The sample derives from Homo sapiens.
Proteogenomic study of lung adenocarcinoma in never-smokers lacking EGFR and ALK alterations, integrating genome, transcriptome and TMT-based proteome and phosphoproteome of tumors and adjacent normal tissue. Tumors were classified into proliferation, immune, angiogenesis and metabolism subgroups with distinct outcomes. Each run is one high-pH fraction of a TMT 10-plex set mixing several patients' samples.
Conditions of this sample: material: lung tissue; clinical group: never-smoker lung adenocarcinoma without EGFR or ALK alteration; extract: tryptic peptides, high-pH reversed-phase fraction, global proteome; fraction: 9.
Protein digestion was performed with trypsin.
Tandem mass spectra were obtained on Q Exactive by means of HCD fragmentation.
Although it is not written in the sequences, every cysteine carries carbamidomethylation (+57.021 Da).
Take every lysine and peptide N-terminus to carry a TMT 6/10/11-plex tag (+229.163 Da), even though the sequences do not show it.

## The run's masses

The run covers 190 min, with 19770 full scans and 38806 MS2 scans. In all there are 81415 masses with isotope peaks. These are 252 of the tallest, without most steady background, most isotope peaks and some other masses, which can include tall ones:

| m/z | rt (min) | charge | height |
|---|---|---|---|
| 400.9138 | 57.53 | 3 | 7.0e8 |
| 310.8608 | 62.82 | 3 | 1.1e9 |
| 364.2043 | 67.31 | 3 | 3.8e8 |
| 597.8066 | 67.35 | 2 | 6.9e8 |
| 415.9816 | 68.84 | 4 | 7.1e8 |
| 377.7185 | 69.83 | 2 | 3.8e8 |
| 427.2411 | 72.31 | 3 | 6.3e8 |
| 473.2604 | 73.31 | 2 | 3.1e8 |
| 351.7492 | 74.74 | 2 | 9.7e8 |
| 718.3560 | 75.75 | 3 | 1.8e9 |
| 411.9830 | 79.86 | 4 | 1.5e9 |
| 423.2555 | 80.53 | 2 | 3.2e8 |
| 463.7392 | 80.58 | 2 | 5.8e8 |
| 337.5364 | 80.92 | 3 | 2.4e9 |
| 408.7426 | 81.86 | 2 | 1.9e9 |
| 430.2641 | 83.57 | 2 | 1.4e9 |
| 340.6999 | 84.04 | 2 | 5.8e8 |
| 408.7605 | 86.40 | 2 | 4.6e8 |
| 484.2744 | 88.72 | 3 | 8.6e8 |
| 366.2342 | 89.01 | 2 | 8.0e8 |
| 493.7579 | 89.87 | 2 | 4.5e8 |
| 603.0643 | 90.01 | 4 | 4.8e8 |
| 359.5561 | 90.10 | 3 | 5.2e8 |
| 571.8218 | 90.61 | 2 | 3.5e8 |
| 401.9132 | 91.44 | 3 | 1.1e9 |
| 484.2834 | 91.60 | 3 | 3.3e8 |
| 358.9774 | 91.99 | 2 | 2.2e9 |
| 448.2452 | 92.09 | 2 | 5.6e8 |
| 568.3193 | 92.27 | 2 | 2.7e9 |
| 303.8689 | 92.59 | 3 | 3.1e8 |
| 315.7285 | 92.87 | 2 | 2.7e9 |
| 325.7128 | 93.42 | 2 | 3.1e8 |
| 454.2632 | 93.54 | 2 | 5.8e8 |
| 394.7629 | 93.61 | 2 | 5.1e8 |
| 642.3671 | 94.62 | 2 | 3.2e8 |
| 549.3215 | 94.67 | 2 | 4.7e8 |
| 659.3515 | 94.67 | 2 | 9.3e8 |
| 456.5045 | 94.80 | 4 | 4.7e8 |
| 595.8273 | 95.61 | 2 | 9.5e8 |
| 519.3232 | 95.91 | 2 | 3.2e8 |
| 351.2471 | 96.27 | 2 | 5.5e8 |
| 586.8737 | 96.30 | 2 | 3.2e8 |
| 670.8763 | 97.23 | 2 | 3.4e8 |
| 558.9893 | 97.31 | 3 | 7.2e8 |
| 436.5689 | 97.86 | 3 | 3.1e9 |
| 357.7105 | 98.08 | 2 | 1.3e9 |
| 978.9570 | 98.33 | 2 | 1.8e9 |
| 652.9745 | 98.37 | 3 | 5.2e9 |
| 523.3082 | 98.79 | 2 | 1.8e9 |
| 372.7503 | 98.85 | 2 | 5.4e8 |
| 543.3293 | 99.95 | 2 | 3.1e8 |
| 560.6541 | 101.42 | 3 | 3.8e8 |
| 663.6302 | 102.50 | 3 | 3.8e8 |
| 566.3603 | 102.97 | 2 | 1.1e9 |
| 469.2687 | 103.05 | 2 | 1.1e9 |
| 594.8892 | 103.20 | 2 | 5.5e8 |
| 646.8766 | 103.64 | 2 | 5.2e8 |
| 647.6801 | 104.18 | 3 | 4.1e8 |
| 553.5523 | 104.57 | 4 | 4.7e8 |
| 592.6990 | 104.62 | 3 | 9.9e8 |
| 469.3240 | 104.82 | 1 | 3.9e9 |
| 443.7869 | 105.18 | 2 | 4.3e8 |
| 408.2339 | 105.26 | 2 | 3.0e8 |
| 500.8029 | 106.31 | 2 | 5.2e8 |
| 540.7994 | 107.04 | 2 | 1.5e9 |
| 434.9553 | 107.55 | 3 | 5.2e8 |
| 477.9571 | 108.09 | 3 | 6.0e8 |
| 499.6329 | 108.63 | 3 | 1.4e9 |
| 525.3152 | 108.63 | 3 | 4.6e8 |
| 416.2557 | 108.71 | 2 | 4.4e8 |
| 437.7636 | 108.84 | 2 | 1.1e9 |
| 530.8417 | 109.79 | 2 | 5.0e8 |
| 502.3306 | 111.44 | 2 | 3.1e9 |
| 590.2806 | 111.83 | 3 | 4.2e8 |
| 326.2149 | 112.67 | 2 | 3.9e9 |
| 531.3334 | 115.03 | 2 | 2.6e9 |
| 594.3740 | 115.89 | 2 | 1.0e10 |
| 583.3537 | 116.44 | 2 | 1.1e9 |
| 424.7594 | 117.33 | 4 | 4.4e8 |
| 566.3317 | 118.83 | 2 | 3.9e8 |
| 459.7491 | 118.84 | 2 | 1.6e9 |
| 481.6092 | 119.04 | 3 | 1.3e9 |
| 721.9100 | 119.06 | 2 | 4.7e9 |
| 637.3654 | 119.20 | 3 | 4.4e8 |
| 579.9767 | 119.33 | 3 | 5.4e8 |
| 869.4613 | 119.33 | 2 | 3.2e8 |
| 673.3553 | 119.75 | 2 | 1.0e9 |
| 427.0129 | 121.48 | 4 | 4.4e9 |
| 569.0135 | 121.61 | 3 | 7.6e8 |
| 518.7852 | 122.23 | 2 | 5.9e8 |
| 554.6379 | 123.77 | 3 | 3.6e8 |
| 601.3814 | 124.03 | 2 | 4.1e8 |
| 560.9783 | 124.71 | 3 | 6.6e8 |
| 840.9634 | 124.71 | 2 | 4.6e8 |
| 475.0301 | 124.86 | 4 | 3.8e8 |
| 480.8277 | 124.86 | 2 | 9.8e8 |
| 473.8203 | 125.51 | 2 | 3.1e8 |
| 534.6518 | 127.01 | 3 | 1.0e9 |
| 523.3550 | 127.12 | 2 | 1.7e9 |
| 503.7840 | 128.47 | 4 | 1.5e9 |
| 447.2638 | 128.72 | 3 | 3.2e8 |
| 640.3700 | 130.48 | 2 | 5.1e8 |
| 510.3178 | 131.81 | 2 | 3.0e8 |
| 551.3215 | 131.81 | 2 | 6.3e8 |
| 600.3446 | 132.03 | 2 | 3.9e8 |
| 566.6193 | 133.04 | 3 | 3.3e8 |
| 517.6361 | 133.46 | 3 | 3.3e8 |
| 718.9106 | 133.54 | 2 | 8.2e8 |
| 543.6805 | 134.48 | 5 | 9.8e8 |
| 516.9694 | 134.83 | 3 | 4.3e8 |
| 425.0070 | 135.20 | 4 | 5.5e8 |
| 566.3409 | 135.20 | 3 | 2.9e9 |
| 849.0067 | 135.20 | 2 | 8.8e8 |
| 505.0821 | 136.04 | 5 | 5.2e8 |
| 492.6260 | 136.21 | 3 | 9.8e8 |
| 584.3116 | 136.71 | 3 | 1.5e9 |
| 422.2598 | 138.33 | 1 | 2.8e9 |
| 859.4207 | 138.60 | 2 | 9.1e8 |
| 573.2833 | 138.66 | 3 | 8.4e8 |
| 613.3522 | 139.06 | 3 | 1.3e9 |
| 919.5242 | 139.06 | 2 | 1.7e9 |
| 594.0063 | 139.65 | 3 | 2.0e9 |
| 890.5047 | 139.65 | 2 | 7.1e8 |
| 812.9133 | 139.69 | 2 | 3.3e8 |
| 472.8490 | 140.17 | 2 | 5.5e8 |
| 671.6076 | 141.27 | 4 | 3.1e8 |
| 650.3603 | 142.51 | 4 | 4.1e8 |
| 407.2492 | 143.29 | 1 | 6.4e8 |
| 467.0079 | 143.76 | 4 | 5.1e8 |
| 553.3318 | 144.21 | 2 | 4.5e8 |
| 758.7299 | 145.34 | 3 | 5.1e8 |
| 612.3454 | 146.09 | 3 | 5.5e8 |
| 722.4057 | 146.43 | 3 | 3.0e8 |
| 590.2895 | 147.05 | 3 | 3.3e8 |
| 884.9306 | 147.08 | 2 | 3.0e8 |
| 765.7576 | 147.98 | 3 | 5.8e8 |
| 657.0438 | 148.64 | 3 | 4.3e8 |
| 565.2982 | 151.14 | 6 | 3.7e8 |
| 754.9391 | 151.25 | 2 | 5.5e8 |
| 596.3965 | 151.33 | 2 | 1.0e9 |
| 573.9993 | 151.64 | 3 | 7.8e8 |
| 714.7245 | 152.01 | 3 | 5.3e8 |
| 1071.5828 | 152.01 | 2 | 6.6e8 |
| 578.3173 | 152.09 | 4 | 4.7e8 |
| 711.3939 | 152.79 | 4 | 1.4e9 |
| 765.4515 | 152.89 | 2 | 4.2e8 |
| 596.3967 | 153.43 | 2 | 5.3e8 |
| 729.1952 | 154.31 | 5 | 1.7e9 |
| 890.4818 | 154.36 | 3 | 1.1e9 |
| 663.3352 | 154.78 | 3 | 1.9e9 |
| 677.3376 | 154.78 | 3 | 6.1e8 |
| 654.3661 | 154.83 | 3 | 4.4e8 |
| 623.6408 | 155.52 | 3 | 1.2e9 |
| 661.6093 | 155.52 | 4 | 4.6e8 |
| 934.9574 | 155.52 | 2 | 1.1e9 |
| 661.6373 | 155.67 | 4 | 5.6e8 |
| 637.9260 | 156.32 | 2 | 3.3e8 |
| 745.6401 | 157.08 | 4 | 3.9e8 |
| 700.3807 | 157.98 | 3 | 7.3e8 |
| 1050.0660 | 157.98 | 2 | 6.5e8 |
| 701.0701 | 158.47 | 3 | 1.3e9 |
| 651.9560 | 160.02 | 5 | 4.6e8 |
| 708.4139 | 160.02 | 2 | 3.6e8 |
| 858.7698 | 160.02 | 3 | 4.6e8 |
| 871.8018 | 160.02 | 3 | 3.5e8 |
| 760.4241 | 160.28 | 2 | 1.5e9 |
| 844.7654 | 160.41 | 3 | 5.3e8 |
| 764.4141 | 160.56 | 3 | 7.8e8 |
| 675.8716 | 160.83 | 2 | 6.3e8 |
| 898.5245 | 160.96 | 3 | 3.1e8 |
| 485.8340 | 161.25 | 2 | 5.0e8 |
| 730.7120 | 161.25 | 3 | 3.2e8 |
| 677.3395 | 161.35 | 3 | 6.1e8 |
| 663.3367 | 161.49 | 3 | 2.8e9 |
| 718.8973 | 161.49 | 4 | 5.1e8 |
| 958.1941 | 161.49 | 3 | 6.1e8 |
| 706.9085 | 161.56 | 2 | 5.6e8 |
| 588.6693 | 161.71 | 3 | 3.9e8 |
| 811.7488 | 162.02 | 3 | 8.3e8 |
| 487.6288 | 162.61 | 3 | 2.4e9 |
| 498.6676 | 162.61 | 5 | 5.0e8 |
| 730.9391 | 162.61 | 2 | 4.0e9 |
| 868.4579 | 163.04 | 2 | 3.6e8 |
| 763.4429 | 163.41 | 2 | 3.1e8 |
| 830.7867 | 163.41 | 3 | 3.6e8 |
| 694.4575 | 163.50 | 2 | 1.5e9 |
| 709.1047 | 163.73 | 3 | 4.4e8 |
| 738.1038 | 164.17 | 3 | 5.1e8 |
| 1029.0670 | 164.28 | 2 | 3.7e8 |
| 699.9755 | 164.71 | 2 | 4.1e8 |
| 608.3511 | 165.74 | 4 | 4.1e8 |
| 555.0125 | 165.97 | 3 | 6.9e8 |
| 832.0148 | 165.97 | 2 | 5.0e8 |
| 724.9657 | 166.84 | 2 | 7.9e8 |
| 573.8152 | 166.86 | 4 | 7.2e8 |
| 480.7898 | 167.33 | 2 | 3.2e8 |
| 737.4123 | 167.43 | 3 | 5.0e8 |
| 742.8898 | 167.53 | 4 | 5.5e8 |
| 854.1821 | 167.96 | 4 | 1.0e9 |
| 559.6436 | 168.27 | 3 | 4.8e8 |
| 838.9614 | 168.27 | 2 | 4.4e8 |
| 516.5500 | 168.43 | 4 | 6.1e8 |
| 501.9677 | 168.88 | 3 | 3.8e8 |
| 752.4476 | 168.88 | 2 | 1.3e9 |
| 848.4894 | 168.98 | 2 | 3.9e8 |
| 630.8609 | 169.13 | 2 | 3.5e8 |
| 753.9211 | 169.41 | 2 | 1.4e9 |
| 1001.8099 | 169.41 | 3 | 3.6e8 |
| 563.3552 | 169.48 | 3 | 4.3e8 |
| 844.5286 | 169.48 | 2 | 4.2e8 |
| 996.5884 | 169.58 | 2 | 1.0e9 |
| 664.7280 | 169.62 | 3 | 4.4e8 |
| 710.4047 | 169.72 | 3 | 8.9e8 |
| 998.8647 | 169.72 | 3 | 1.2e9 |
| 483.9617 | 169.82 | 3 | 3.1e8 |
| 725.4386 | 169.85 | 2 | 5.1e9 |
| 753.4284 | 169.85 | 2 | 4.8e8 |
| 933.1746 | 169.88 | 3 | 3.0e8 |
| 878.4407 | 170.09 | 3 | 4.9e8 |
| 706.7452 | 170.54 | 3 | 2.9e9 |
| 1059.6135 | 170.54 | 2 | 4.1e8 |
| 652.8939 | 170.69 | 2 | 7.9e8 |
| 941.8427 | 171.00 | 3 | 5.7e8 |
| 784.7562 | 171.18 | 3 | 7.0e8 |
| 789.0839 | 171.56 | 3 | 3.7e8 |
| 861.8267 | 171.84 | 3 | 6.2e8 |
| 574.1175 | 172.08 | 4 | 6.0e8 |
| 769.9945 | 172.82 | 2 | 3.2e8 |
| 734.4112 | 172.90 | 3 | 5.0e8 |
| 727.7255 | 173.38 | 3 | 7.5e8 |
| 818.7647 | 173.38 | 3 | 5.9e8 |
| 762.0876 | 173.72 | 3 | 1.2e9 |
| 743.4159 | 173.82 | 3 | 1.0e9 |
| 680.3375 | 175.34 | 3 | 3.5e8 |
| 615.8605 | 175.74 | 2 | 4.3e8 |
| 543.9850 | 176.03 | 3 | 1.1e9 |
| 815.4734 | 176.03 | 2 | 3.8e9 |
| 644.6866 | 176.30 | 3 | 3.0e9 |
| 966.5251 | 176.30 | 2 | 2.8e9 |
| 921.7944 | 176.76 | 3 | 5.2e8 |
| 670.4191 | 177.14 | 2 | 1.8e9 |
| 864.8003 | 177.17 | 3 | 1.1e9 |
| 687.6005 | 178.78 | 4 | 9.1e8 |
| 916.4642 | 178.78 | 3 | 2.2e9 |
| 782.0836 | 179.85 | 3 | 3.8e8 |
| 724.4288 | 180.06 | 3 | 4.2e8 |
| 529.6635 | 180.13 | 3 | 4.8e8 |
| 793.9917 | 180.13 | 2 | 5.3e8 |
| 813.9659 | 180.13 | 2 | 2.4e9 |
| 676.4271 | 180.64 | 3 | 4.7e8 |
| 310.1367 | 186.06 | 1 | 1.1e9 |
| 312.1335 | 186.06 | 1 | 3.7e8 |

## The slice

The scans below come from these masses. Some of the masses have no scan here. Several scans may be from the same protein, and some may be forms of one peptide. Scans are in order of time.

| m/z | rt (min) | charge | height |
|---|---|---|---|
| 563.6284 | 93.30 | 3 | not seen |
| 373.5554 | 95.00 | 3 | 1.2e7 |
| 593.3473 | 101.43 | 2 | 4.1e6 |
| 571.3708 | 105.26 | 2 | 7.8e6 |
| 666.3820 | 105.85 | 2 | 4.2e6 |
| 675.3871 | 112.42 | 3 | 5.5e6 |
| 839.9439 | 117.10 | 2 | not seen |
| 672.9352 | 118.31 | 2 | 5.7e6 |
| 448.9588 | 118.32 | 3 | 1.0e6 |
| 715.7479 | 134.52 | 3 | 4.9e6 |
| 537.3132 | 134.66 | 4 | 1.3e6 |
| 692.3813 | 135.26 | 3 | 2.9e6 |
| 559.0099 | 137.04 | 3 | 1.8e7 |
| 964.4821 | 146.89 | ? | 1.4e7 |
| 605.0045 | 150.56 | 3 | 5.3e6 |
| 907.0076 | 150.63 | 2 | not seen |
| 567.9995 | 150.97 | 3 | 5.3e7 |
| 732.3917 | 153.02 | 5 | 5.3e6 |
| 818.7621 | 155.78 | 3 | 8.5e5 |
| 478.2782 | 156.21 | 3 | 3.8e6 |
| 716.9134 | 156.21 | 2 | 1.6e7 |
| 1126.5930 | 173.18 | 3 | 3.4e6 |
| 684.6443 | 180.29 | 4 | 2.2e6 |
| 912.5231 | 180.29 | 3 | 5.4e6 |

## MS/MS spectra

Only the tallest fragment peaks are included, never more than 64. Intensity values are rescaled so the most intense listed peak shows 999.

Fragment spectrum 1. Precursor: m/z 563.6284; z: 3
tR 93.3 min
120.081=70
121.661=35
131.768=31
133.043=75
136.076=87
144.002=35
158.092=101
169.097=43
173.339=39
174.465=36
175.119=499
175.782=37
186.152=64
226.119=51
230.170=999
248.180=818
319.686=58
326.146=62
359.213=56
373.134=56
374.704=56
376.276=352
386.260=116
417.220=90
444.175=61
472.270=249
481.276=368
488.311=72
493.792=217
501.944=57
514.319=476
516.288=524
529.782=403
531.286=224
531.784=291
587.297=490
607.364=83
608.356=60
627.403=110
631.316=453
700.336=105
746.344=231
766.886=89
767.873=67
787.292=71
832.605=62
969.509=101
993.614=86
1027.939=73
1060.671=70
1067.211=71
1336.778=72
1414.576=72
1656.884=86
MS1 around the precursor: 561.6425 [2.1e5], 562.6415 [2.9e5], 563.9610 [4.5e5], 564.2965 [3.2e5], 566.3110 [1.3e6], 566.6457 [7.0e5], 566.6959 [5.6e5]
Plausible peptides: {"VGQICRN[+0.9840]DVGGQR": "99%"}
Peaks accounted for: {"230.170": "tag ion", "516.288": "y5+", "175.119": "y1+", "587.297": "b8++", "514.319": "b3+", "631.316": "y6+", "529.782": "b7++", "472.270": "b6++", "746.344": "y7+", "386.260": "b2+", "627.403": "b4+", "158.092": "y1-NH3+", "417.220": "y4+", "133.043": "immonium C(cam)"}

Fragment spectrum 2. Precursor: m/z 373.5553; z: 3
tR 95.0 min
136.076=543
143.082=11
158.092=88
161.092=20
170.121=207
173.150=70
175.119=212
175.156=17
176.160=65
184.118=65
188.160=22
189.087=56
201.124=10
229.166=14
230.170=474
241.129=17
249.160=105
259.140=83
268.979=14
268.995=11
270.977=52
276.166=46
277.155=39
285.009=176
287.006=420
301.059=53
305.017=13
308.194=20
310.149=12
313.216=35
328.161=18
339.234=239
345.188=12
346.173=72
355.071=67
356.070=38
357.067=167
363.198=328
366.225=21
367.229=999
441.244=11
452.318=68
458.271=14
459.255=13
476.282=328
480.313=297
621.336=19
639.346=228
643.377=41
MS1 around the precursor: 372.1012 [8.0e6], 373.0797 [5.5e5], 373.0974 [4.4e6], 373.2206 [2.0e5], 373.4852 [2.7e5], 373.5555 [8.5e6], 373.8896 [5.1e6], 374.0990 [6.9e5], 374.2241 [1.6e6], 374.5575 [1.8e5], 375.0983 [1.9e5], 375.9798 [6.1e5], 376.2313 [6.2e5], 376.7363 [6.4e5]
Plausible peptides: {"HIYLSTR": "99%"}
Peaks accounted for: {"367.229": "b1+", "136.076": "immonium Y", "230.170": "tag ion", "363.198": "y3+", "476.282": "y4+", "480.313": "b2+", "339.234": "a1+", "639.346": "y5+", "175.119": "y1+", "249.160": "int IY-CO", "158.092": "y1-NH3+", "259.140": "y2-NH3+", "346.173": "y3-NH3+", "452.318": "a2+", "184.118": "b1++", "189.087": "int ST", "276.166": "y2+", "643.377": "b3+", "277.155": "int IY", "161.092": "int ST-CO", "621.336": "y5-H2O+", "458.271": "y4-H2O+", "459.255": "y4-NH3+", "345.188": "y3-H2O+", "201.124": "int LS"}

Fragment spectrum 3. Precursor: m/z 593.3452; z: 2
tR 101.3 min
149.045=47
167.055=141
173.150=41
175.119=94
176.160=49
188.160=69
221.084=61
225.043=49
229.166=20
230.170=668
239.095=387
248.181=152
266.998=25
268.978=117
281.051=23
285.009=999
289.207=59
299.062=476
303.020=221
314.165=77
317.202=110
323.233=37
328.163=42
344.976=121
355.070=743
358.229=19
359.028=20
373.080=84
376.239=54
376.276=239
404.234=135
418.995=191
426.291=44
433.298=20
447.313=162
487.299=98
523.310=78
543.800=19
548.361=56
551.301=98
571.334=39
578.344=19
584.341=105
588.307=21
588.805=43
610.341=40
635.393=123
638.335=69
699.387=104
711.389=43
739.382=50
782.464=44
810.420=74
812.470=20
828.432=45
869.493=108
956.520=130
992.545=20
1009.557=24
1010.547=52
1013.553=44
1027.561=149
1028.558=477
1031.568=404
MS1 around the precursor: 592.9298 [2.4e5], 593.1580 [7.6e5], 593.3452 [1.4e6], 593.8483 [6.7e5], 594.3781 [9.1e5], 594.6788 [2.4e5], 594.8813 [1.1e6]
Plausible peptides: {"SSFSTAK": "99%"}
Peaks accounted for: {"230.170": "tag ion", "376.276": "y1+", "447.313": "y2+", "404.234": "b2+", "635.393": "y4+", "317.202": "b1+", "869.493": "y6+", "584.341": "p-H2O++", "551.301": "b3+", "523.310": "a3+", "810.420": "b6+", "638.335": "b4+", "289.207": "a1+", "548.361": "y3+", "376.239": "a2+", "739.382": "b5+", "782.464": "y5+", "711.389": "a5+", "610.341": "a4+"}

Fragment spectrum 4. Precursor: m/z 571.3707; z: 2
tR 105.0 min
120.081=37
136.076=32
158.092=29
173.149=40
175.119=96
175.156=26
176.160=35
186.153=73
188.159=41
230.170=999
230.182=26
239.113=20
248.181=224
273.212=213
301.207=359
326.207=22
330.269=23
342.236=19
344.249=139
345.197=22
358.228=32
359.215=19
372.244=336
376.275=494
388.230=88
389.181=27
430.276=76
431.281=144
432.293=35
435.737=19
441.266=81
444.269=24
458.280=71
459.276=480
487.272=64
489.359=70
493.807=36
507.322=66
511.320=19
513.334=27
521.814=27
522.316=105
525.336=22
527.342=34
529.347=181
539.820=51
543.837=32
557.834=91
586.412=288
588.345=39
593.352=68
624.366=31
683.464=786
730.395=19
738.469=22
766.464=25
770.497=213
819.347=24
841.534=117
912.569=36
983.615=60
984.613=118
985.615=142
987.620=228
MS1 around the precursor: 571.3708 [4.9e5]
Plausible peptides: {"AASPPLK": "99%"}
Peaks accounted for: {"230.170": "tag ion", "683.464": "y4+", "376.275": "y1+", "459.276": "b3+", "301.207": "b1+", "372.244": "b2+", "586.412": "y3+", "273.212": "a1+", "770.497": "y5+", "431.281": "a3+", "344.249": "a2+", "841.534": "y6+", "441.266": "b3-H2O+", "489.359": "y2+", "766.464": "b6+", "738.469": "a6+", "342.236": "y4++"}

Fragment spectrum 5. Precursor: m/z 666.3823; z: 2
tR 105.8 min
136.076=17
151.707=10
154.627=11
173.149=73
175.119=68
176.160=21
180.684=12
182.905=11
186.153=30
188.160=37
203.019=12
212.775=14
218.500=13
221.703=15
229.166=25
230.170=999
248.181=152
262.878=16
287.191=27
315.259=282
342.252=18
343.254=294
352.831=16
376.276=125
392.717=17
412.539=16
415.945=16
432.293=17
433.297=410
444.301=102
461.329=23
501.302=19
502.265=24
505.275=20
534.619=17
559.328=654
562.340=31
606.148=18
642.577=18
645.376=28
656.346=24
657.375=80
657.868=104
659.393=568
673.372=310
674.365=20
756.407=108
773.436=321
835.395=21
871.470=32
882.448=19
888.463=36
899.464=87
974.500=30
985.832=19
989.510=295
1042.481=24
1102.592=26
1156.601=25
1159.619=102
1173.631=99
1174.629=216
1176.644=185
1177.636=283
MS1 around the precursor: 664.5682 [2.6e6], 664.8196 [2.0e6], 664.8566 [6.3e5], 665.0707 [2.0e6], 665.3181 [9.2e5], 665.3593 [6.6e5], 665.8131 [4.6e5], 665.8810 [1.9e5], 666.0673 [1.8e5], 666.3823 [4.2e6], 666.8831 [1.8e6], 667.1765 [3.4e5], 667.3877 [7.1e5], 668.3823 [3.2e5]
Plausible peptides: {"ITDNPEGK": "99%"}
Peaks accounted for: {"230.170": "tag ion", "559.328": "b3+", "659.393": "y4+", "433.297": "y2+", "773.436": "y5+", "673.372": "b4+", "989.510": "y7+", "343.254": "b1+", "315.259": "a1+", "376.276": "y1+", "756.407": "y5-NH3+", "657.868": "p-NH3++", "444.301": "b2+", "899.464": "b6+", "657.375": "p-H2O++", "888.463": "y6+", "871.470": "a6+", "562.340": "y3+", "645.376": "a4+", "656.346": "b4-NH3+", "882.448": "b6-NH3+"}

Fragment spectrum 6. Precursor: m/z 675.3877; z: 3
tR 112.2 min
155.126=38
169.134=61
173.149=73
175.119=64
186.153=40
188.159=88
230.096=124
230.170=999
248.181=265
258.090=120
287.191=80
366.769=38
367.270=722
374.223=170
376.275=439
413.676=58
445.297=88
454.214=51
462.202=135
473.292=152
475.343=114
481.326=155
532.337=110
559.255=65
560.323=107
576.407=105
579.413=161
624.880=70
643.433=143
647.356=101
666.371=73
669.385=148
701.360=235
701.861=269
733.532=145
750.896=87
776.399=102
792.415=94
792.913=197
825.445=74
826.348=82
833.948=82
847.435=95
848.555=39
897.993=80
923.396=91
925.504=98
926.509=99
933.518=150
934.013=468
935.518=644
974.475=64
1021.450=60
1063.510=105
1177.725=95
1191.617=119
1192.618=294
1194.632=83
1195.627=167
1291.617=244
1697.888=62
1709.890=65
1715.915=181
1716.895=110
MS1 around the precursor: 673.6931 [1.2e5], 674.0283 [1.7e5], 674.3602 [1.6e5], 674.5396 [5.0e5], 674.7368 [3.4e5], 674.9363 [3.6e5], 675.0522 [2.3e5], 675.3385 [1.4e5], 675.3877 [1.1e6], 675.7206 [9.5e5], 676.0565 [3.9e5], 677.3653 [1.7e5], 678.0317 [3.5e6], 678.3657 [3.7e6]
Plausible peptides: {"GSVSSEASELDKK": "99%"}
Peaks accounted for: {"230.170": "tag ion", "367.270": "y2++", "376.275": "y1+", "1291.617": "b11+", "374.223": "b2+", "481.326": "y4++", "473.292": "b3+", "669.385": "p-H2O+++", "733.532": "y2+", "560.323": "b4+", "1063.510": "b9+", "776.399": "b6+", "647.356": "b5+", "847.435": "b7+", "1177.725": "y6+", "445.297": "a3+", "287.191": "b1+", "624.880": "y7++", "848.555": "y3+"}

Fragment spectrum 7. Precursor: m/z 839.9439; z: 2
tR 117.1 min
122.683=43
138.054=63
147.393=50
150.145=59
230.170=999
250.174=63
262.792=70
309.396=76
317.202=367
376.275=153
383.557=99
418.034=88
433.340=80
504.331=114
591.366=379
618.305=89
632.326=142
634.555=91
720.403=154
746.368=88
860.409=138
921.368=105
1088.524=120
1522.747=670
Plausible peptides: {"SWENNVESQK": "99%"}
Peaks accounted for: {"230.170": "tag ion", "591.366": "y3+", "317.202": "b1+", "720.403": "y4+", "376.275": "y1+", "632.326": "b3+", "860.409": "b5+", "1088.524": "b7+", "504.331": "y2+", "746.368": "b4+"}

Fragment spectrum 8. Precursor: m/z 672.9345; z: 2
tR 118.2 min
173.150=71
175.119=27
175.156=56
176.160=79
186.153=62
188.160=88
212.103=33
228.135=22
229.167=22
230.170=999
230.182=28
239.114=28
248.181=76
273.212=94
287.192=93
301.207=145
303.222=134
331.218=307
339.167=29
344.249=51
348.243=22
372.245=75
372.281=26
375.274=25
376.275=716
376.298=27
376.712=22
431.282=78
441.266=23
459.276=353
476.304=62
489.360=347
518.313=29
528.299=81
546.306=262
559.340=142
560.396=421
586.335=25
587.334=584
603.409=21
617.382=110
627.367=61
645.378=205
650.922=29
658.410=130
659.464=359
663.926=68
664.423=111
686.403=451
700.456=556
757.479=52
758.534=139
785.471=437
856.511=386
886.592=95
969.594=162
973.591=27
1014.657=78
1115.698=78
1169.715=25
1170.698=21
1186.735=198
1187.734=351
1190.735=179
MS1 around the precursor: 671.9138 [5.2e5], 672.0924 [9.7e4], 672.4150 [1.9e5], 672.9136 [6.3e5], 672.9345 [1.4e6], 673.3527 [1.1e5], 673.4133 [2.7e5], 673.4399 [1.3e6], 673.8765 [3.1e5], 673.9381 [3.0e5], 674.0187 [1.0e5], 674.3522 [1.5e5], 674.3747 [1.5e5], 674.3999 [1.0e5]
Plausible peptides: {"TQQVVAIK": "99%"}
Peaks accounted for: {"230.170": "tag ion", "376.275": "y1+", "587.334": "b3+", "686.403": "b4+", "785.471": "b5+", "560.396": "y3+", "856.511": "b6+", "659.464": "y4+", "459.276": "b2+", "489.360": "y2+", "331.218": "b1+", "969.594": "b7+", "559.340": "a3+", "758.534": "y5+", "303.222": "a1+", "658.410": "a4+", "664.423": "p-NH3++", "886.592": "y6+", "1014.657": "y7+", "431.282": "a2+", "663.926": "p-H2O++", "757.479": "a5+", "441.266": "b2-H2O+", "228.135": "int QV"}
Probable co-eluting peptide: AASSVPNLK (2+, m/z 672.92): b2+ 372.245, b4+ 546.306, b5+ 645.378, y4+ 700.456, y7+ 973.591

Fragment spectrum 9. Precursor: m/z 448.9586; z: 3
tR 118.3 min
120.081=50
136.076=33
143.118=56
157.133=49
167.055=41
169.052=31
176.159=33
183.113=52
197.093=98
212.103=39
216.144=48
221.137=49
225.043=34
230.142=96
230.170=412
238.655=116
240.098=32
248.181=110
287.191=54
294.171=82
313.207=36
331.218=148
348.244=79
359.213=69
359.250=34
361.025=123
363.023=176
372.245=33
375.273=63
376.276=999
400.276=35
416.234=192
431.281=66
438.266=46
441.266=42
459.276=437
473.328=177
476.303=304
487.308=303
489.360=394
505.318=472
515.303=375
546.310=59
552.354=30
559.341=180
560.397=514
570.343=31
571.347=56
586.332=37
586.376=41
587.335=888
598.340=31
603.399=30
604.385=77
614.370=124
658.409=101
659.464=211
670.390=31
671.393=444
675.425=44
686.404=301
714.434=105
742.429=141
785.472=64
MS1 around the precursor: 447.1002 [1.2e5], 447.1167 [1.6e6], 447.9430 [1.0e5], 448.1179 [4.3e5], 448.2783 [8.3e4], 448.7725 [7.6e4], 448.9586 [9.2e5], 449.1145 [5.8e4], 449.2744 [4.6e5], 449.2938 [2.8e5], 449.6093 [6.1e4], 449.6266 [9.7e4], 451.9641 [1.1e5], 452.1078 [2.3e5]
The same neutral mass as scan 8, at another charge and at about the same time. The peaks in common include that scan's b2+, b3+, b4+, b5+, y1+, y2+, y3+ and y4+.
Plausible peptides: {"TQQVVAIK": "99%"}
Peaks accounted for: {"376.276": "y1+", "587.335": "b3+", "560.397": "y3+", "459.276": "b2+", "230.170": "tag ion", "489.360": "y2+", "686.404": "b4+", "659.464": "y4+", "559.341": "a3+", "331.218": "b1+", "658.409": "a4+", "431.281": "a2+", "785.472": "b5+", "441.266": "b2-H2O+", "359.250": "y1-NH3+"}
Probable co-eluting peptide: EGVVGAVEK (3+, m/z 449.27): b2+ 416.234, y2+ 505.318, b3+ 515.303, y3+ 604.385, b4+ 614.370, b5+ 671.393, y4+ 675.425, b6+ 742.429

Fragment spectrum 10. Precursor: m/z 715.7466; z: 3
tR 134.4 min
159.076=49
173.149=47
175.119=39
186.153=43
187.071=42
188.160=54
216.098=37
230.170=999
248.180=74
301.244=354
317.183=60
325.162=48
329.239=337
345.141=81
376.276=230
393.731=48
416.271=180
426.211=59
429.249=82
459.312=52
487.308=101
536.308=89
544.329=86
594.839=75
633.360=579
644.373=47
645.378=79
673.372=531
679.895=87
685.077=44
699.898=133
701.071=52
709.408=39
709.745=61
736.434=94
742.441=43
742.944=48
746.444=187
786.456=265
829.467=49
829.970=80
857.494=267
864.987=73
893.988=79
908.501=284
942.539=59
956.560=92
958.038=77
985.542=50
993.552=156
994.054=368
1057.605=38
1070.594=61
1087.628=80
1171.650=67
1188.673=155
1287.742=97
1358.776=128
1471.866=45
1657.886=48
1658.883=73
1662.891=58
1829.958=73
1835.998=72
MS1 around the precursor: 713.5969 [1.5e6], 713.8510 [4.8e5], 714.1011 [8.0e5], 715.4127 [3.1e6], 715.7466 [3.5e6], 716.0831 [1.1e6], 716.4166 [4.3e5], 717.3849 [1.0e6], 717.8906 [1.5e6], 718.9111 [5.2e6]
Plausible peptides: {"VSAGEIAVTGAGRLPCK selected as M+1": "99%"}
Peaks accounted for: {"230.170": "tag ion", "633.360": "y3+", "673.372": "b5+", "301.244": "a1+", "329.239": "b1+", "908.501": "y16++", "857.494": "b7+", "786.456": "b6+", "376.276": "y1+", "746.444": "y4+", "416.271": "b2+", "1188.673": "y9+", "699.898": "b13++", "1358.776": "y11+", "487.308": "b3+", "1287.742": "y10+", "736.434": "y12++", "956.560": "b8+", "536.308": "y2+", "679.895": "y11++", "544.329": "b4+", "345.141": "int SAGE", "829.970": "y14++ M+1", "1087.628": "y8+", "645.378": "a5+", "594.839": "y9++", "864.987": "y15++", "1171.650": "y9-NH3+", "709.745": "p-NH3+++", "1070.594": "y8-NH3+", "317.183": "y3++", "942.539": "y6-NH3+", "459.312": "a3+", "829.467": "y14++", "159.076": "int SA", "644.373": "y10++", "1471.866": "y12+", "187.071": "int GE", "709.408": "p-H2O+++", "1057.605": "b9+", "216.098": "int SAG"}

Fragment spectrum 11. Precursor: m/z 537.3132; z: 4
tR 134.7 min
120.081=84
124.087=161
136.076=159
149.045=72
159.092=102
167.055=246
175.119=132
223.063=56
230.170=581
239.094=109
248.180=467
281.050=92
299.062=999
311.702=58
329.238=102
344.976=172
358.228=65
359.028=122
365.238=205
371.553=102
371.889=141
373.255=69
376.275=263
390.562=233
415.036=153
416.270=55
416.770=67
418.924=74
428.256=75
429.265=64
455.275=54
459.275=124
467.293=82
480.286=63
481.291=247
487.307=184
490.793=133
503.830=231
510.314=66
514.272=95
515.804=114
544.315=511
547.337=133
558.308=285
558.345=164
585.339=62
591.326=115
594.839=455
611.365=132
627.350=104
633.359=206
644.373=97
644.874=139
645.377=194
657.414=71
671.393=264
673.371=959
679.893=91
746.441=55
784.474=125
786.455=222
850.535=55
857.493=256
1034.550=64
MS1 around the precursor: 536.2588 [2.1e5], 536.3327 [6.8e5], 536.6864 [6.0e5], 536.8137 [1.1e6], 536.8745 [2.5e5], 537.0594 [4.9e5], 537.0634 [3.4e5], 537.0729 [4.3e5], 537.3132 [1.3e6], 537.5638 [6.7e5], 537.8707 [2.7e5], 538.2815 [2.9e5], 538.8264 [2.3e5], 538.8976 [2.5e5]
Plausible peptides: {"VSAGEIAVTGAGRLPCK selected as M+2": "99%"}
Peaks accounted for: {"673.371": "b5+", "230.170": "tag ion", "544.315": "y8++", "594.839": "y9++", "376.275": "y1+", "857.493": "b7+", "786.455": "b6+", "633.359": "y3+", "645.377": "a5+", "487.307": "b3+", "644.874": "y10++ M+1", "515.804": "y7++", "329.238": "b1+", "644.373": "y10++", "679.893": "y11++", "480.286": "y6++", "416.270": "b2+", "746.441": "y4+"}

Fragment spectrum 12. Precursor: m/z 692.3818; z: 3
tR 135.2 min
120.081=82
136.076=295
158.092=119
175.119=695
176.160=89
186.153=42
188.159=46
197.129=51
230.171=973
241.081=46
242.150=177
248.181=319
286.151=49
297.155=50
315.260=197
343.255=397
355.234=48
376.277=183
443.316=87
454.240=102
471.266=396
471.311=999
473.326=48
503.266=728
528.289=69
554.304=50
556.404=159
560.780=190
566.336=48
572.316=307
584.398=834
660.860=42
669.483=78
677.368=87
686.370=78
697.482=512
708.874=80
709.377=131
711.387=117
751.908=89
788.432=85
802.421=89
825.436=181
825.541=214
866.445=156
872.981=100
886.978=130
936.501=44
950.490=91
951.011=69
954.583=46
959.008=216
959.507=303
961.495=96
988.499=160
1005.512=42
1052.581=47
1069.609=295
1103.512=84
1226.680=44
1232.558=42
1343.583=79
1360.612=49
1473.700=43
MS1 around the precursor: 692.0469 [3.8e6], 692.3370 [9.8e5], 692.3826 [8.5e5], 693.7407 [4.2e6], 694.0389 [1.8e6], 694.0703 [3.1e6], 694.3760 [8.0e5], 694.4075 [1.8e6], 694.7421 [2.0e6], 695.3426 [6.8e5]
Plausible peptides: {"LQLLQEDYNRTPAQR selected as M+1": "99%"}
Peaks accounted for: {"471.311": "b2+", "230.171": "tag ion", "584.398": "b3+", "503.266": "y8++", "175.119": "y1+", "697.482": "b4+", "343.255": "b1+", "471.266": "y4+", "572.316": "y5+", "136.076": "immonium Y", "1069.609": "b7+", "825.541": "b5+", "315.260": "a1+", "560.780": "y9++", "825.436": "y7-NH3+", "242.150": "int QL", "988.499": "y8-NH3+", "556.404": "a3+", "866.445": "y14++", "158.092": "y1-NH3+", "711.387": "y6-NH3+", "454.240": "y4-NH3+", "751.908": "b10++", "443.316": "a2+", "669.483": "a4+", "686.370": "p-NH3+++", "554.304": "y5-H2O+", "297.155": "int PAQ", "286.151": "y2-NH3+", "355.234": "int QLL", "1052.581": "b7-NH3+", "954.583": "b6+", "1473.700": "y12-NH3+", "1232.558": "y10-NH3+"}

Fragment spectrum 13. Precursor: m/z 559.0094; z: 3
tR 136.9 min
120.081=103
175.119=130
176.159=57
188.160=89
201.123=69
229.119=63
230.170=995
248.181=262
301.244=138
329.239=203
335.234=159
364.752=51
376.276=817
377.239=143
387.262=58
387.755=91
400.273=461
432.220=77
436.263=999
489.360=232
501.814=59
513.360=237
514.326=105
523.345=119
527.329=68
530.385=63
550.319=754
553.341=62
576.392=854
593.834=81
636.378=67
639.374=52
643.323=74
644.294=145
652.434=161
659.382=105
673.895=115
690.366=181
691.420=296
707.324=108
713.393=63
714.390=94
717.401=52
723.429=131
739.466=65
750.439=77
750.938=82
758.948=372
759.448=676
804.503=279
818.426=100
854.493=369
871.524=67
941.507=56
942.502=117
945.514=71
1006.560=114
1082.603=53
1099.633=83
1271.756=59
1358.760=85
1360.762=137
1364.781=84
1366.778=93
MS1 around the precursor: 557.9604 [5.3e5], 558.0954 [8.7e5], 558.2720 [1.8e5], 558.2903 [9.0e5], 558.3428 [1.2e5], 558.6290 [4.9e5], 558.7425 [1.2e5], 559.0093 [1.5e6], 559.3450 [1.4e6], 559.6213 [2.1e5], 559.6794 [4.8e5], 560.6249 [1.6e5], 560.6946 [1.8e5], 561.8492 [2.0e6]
Plausible peptides: {"VALRSDLDSLK": "99%"}
Peaks accounted for: {"436.263": "b6++", "230.170": "tag ion", "576.392": "y3+", "376.276": "y1+", "550.319": "b8++", "400.273": "b2+", "854.493": "b6-NH3+", "691.420": "y4+", "804.503": "y5+", "513.360": "b3+", "489.360": "y2+", "329.239": "b1+", "652.434": "b4-NH3+", "335.234": "b4++", "301.244": "a1+", "673.895": "y10++", "1006.560": "y7+", "1099.633": "b8+", "593.834": "b9++", "201.123": "int SL", "871.524": "b6+", "739.466": "b5-NH3+", "229.119": "int DL", "1082.603": "b8-NH3+"}

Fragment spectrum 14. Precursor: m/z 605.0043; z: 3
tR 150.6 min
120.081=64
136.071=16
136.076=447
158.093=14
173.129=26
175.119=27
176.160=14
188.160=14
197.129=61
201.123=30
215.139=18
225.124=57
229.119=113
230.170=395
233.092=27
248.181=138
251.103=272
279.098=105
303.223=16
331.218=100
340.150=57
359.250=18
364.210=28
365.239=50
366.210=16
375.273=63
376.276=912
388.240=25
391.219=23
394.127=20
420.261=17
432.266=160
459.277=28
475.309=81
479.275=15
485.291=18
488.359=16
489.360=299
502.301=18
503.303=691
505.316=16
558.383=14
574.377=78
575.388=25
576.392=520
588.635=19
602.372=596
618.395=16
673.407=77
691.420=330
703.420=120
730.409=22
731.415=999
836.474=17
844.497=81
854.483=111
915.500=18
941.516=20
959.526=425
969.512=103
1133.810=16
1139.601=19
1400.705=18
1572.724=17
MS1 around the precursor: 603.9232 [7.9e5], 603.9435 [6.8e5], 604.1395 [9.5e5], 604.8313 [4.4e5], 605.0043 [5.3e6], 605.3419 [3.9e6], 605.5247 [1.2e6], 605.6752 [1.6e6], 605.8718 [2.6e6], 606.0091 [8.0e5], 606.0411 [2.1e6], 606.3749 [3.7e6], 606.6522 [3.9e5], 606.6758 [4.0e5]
Plausible peptides: {"TTAVEIDYDSLK": "99%"}
Peaks accounted for: {"731.415": "b5+", "376.276": "y1+", "503.303": "b3+", "602.372": "b4+", "576.392": "y3+", "136.076": "immonium Y", "959.526": "b7+", "230.170": "tag ion", "691.420": "y4+", "489.360": "y2+", "251.103": "int DY-CO", "432.266": "b2+", "703.420": "a5+", "229.119": "int VE", "854.483": "y5+", "279.098": "int DY", "969.512": "y6+", "331.218": "b1+", "844.497": "b6+", "475.309": "a3+", "574.377": "a4+", "673.407": "y4-H2O+", "201.123": "int SL", "173.129": "int SL-CO", "394.127": "int DYD", "941.516": "b7-H2O+", "485.291": "b3-H2O+", "359.250": "y1-NH3+", "836.474": "y5-H2O+", "303.223": "a1+", "558.383": "y3-H2O+"}

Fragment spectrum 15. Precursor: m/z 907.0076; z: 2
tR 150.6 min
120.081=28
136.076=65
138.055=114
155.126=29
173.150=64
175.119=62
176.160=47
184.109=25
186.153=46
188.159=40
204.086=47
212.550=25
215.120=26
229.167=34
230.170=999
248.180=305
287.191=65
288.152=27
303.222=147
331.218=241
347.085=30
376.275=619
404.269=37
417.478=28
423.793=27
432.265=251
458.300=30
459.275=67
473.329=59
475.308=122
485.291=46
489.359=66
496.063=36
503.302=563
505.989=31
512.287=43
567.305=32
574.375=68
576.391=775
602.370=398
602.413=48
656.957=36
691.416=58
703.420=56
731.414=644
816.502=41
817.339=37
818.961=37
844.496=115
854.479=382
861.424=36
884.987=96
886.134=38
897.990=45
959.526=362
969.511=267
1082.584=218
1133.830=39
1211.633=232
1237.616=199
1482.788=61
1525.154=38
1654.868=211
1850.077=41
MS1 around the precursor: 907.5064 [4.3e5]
The same neutral mass as scan 14, in a different charge state and at about the same time. Shared peaks include that scan's b6+, b7+, y1+, y2+, y3+, y4+, y5+ and y6+.
Plausible peptides: {"TTAVEIDYDSLK": "99%"}
Peaks accounted for: {"230.170": "tag ion", "576.391": "y3+", "731.414": "b5+", "376.275": "y1+", "503.302": "b3+", "602.370": "b4+", "854.479": "y5+", "959.526": "b7+", "969.511": "y6+", "432.265": "b2+", "331.218": "b1+", "1211.633": "y8+", "1082.584": "y7+", "1237.616": "b9+", "303.222": "a1+", "475.308": "a3+", "844.496": "b6+", "574.375": "a4+", "489.359": "y2+", "136.076": "immonium Y", "1482.788": "y11+", "691.416": "y4+", "703.420": "a5+", "485.291": "b3-H2O+", "897.990": "p-H2O++", "816.502": "a6+", "404.269": "a2+"}

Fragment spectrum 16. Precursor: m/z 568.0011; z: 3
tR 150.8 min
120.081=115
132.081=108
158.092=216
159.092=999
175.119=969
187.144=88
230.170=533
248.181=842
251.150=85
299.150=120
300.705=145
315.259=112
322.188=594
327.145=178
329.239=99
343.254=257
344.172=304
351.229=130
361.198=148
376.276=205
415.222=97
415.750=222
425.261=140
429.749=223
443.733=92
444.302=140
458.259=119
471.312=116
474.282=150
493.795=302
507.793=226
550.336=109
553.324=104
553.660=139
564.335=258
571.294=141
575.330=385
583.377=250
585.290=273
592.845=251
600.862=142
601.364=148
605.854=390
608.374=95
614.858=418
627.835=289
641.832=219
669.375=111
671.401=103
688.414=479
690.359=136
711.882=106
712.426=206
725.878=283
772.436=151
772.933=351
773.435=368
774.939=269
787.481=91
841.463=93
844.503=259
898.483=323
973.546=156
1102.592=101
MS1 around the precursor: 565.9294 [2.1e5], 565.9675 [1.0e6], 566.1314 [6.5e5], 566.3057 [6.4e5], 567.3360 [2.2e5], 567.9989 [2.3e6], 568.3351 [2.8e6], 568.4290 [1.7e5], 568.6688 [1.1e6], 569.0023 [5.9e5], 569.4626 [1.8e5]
Plausible peptides: {"ITREEGVLTLWR": "99%"}
Peaks accounted for: {"159.092": "immonium W", "175.119": "y1+", "230.170": "tag ion", "688.414": "y5+", "614.858": "b9++", "605.854": "b9-H2O++", "575.330": "y4+", "898.483": "b6-NH3+", "344.172": "y2-NH3+", "844.503": "y7+", "564.335": "b8++", "343.254": "b1+", "583.377": "b3-NH3+", "507.793": "b7++", "429.749": "b5++", "158.092": "y1-NH3+", "712.426": "b4-NH3+", "973.546": "y8+", "474.282": "y3+", "361.198": "y2+", "300.705": "b3++", "444.302": "b2+", "458.259": "b6++", "315.259": "a1+", "671.401": "b10++", "1102.592": "y9+", "841.463": "b5-NH3+", "787.481": "y6+"}

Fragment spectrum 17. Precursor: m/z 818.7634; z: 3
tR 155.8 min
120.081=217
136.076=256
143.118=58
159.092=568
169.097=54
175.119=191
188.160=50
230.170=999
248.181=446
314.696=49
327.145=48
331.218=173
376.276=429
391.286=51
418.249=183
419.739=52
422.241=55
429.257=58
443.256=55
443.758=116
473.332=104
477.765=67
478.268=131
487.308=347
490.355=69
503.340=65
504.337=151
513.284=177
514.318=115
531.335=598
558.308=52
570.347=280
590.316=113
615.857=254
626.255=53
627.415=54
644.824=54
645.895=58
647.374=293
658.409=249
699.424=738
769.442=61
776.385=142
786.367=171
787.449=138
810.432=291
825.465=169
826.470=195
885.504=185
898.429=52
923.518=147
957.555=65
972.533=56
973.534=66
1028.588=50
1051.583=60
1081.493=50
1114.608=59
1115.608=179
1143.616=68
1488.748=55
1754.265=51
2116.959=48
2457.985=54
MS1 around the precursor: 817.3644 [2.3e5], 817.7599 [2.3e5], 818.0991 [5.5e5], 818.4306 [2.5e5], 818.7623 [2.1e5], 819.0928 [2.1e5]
Plausible peptides: {"TSLPAWSAAMDAGLEAM[+15.9949]QK selected as M+2": "70%", "TSLPAWSAAM[+15.9949]DAGLEAMQK selected as M+2": "25%"}
Fragments explained for the first candidate: {"230.170": "tag ion", "699.424": "b5+", "531.335": "b3+", "159.092": "immonium W", "376.276": "y1+", "487.308": "y2-NH3+", "658.409": "y4-CH4SO+", "885.504": "b6+", "418.249": "b2+", "1115.608": "b9+ M+1", "331.218": "b1+", "504.337": "y2+", "787.449": "y5-CH4SO+", "1143.616": "y9-CH4SO+", "973.534": "b7+ M+1", "503.340": "a3+", "957.555": "y7-CH4SO+", "1114.608": "b9+", "972.533": "b7+", "1488.748": "b13+", "1028.588": "y8-CH4SO+"}

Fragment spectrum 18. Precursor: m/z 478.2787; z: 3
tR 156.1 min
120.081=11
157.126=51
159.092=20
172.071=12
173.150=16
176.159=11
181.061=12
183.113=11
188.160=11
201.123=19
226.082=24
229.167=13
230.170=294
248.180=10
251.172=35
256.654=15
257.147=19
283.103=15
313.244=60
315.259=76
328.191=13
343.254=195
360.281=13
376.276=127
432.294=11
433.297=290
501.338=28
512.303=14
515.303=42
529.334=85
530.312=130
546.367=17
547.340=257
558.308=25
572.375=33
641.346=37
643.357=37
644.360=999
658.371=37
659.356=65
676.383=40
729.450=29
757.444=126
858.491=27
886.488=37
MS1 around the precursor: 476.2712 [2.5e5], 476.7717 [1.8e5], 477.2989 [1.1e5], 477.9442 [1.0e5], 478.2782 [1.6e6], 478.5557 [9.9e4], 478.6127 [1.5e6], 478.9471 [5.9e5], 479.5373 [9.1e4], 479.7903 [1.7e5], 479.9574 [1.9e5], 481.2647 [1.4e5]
Plausible peptides: {"LWDLENGK": "99%"}
Peaks accounted for: {"644.360": "b3+", "230.170": "tag ion", "433.297": "y2+", "547.340": "y3+", "343.254": "b1+", "530.312": "y3-NH3+", "376.276": "y1+", "757.444": "b4+", "529.334": "b2+", "315.259": "a1+", "659.356": "y4-NH3+", "676.383": "y4+", "658.371": "y4-H2O+", "886.488": "b5+", "729.450": "a4+", "501.338": "a2+", "858.491": "a5+", "159.092": "immonium W", "172.071": "int NG"}

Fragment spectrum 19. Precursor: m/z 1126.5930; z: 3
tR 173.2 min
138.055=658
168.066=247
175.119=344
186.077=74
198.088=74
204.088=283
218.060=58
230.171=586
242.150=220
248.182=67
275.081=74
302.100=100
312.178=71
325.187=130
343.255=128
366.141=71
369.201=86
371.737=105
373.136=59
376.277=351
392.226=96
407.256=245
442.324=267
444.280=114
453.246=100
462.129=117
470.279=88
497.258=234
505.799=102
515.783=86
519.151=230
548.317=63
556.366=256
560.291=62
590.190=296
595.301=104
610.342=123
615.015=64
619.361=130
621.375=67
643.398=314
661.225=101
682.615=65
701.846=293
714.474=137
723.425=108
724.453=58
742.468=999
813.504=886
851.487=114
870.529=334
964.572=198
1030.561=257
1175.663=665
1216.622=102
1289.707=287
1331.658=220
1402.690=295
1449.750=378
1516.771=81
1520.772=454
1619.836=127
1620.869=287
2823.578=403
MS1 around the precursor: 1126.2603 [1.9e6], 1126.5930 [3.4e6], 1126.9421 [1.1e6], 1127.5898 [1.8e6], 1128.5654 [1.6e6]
Plausible peptides: {"LVNSVAGCADDALAGLVACNPNLQLLQGHR selected as M+2": "99%"}
Peaks accounted for: {"742.468": "b5+", "813.504": "b6+", "1175.663": "y10+", "230.171": "tag ion", "1520.772": "y13+", "1449.750": "y12+", "175.119": "y1+", "870.529": "b7+", "643.398": "b4+", "1402.690": "b12+", "1289.707": "y11+", "442.324": "b2+", "1030.561": "b8+", "556.366": "b3+", "497.258": "y4+", "242.150": "int LQ", "1331.658": "b11+", "964.572": "y8+", "714.474": "a5+", "325.187": "int PNL", "343.255": "b1+", "1619.836": "y14+", "610.342": "y5+", "462.129": "int CADD", "851.487": "y7+", "723.425": "y6+", "1216.622": "b10+", "302.100": "int ADD", "453.246": "int PNLQ", "369.201": "y3+", "275.081": "int CN", "312.178": "y2+", "373.136": "int ADDA", "724.453": "b5-H2O+", "218.060": "int GC"}

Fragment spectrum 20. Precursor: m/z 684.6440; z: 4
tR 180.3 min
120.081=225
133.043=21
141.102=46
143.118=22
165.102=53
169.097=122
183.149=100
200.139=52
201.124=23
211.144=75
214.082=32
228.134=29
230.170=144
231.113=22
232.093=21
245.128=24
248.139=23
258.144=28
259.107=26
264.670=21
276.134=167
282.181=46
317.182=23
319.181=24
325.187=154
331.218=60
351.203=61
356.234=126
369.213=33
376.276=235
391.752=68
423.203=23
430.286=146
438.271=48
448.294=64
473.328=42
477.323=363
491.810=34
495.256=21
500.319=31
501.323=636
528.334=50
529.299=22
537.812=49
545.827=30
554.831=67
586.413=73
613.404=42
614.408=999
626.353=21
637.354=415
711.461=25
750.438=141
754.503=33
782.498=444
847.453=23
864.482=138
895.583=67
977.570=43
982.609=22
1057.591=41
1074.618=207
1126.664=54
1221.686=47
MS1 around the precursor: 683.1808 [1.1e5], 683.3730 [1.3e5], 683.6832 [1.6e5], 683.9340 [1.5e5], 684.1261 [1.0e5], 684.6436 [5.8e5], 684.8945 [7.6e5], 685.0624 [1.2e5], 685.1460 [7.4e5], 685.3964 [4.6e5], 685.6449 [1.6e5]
Plausible peptides: {"TVAIPALSSGIFQFPLNLCTK": "99%"}
Peaks accounted for: {"614.408": "b4+", "501.323": "b3+", "782.498": "b6+", "637.354": "y3+", "477.323": "y2+", "376.276": "y1+", "120.081": "immonium F", "1074.618": "y7+", "276.134": "int FQ", "325.187": "int PLN", "430.286": "b2+", "230.170": "tag ion", "750.438": "y4+", "864.482": "y5+", "169.097": "int PA", "183.149": "int IP-CO", "211.144": "int IP", "586.413": "a4+", "895.583": "b7+", "331.218": "b1+", "1126.664": "b10+", "200.139": "int LN-CO", "537.812": "y7++", "438.271": "int PLNL", "1221.686": "y8+", "141.102": "int PA-CO", "282.181": "int AIP", "977.570": "y6+", "473.328": "a3+", "1057.591": "y7-NH3+", "754.503": "a6+", "369.213": "int PALS", "214.082": "int SSG-H2O", "228.134": "int LN", "258.144": "int SGI", "711.461": "b5+", "245.128": "int FP", "319.181": "y3++", "248.139": "int FQ-CO", "847.453": "y5-NH3+", "423.203": "int FQF", "201.124": "int LS", "982.609": "b8+", "529.299": "y7-NH3++", "133.043": "immonium C(cam)", "232.093": "int SSG"}

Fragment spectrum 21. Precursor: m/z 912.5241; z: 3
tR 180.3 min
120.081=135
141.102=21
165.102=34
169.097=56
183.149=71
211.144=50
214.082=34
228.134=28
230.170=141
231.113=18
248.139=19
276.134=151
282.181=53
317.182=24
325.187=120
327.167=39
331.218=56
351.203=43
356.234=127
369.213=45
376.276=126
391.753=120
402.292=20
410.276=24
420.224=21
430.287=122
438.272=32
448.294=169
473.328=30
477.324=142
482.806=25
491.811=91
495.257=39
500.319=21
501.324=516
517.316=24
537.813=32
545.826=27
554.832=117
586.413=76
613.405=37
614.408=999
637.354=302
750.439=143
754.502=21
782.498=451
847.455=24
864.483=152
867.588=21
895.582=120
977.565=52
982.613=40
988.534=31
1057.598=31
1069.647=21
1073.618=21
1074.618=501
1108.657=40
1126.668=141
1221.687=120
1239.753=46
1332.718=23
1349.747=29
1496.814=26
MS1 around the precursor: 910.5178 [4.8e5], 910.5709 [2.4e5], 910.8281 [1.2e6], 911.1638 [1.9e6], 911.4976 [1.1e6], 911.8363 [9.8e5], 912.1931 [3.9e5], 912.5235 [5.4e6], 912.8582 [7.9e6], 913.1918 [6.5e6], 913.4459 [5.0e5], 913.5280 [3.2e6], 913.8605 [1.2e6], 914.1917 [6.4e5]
The same neutral mass as scan 20, in a different charge state and at about the same time. The peaks in common include scan 20's y2+, y3+, y4+, y5+, y6+, y7+, y7++ and y8+.
Plausible peptides: {"TVAIPALSSGIFQFPLNLCTK": "99%"}
Peaks accounted for: {"614.408": "b4+", "501.324": "b3+", "1074.618": "y7+", "782.498": "b6+", "637.354": "y3+", "864.483": "y5+", "276.134": "int FQ", "750.439": "y4+", "477.324": "y2+", "1126.668": "b10+", "230.170": "tag ion", "120.081": "immonium F", "376.276": "y1+", "430.287": "b2+", "1221.687": "y8+", "325.187": "int PLN", "895.582": "b7+", "586.413": "a4+", "183.149": "int IP-CO", "169.097": "int PA", "331.218": "b1+", "282.181": "int AIP", "977.565": "y6+", "211.144": "int IP", "1239.753": "b11+", "369.213": "int PALS", "1108.657": "b10-H2O+", "982.613": "b8+", "537.813": "y7++", "438.272": "int PLNL", "1057.598": "y7-NH3+", "473.328": "a3+", "1349.747": "y9+", "228.134": "int LN", "1496.814": "y10+", "847.455": "y5-NH3+", "1332.718": "y9-NH3+", "1069.647": "b9+", "867.588": "a7+", "141.102": "int PA-CO", "754.502": "a6+", "402.292": "a2+", "248.139": "int FQ-CO"}

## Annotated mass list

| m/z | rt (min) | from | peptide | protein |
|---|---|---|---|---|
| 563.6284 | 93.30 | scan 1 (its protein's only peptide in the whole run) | VGQICRN[+0.9840]DVGGQR | SEMA3B (rests on one peptide) |
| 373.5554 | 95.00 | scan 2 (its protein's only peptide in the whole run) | HIYLSTR | CYB5R1 (rests on one peptide) |
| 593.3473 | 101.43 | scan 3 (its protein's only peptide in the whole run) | SSFSTAK | MUC6 (rests on one peptide) |
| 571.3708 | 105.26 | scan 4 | AASPPLK | DTX3L |
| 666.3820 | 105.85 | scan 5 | ITDNPEGK | FYB1 |
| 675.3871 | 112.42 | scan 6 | GSVSSEASELDKK | DTX3L |
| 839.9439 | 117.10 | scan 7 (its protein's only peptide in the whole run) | SWENNVESQK | CAPRIN2 (rests on one peptide) |
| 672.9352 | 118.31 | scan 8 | TQQVVAIK | STK26 |
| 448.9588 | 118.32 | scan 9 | TQQVVAIK | STK26 |
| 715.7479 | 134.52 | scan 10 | VSAGEIAVTGAGRLPCK selected as M+1 | PARP9 |
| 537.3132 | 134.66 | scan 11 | VSAGEIAVTGAGRLPCK selected as M+2 | PARP9 |
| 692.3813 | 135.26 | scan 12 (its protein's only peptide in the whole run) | LQLLQEDYNRTPAQR selected as M+1 | ARHGEF12 (rests on one peptide) |
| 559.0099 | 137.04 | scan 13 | VALRSDLDSLK | TKFC |
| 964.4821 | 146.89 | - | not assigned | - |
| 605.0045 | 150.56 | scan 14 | TTAVEIDYDSLK | FYB1 |
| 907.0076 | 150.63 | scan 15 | TTAVEIDYDSLK | FYB1 |
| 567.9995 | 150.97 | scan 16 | ITREEGVLTLWR | SLC25A11 |
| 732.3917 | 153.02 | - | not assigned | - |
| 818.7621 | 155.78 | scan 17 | TSLPAWSAAMDAGLEAM[+15.9949]QK selected as M+2 (site uncertain) | TKFC |
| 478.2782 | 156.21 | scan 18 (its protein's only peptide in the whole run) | LWDLENGK | SKIC8 (rests on one peptide) |
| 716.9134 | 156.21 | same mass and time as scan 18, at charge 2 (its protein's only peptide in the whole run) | LWDLENGK | SKIC8 (rests on one peptide) |
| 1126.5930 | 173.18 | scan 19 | LVNSVAGCADDALAGLVACNPNLQLLQGHR selected as M+2 | TKFC |
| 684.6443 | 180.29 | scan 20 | TVAIPALSSGIFQFPLNLCTK | PARP9 |
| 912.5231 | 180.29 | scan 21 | TVAIPALSSGIFQFPLNLCTK | PARP9 |

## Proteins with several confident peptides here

- Scans 4 and 6: 2 peptides of E3 ubiquitin-protein ligase DTX3L (DTX3L, Q8TDB6). These scans cover residues 537-556 of its 740 residues.
- Scans 5, 14 and 15: 2 peptides of FYN-binding protein 1 (FYB1, O15117). These scans cover residues 542-549 and 564-575 of its 783 residues.
- Scans 10, 11, 20 and 21: 2 peptides of Protein mono-ADP-ribosyltransferase PARP9 (PARP9, Q8IXQ6). These scans cover residues 175-191 and 233-253 of its 854 residues.
- Scans 13, 17 and 19: 3 peptides of Triokinase/FMN cyclase (TKFC, Q3LXA3). These scans cover residues 6-46 and 466-484 of its 575 residues.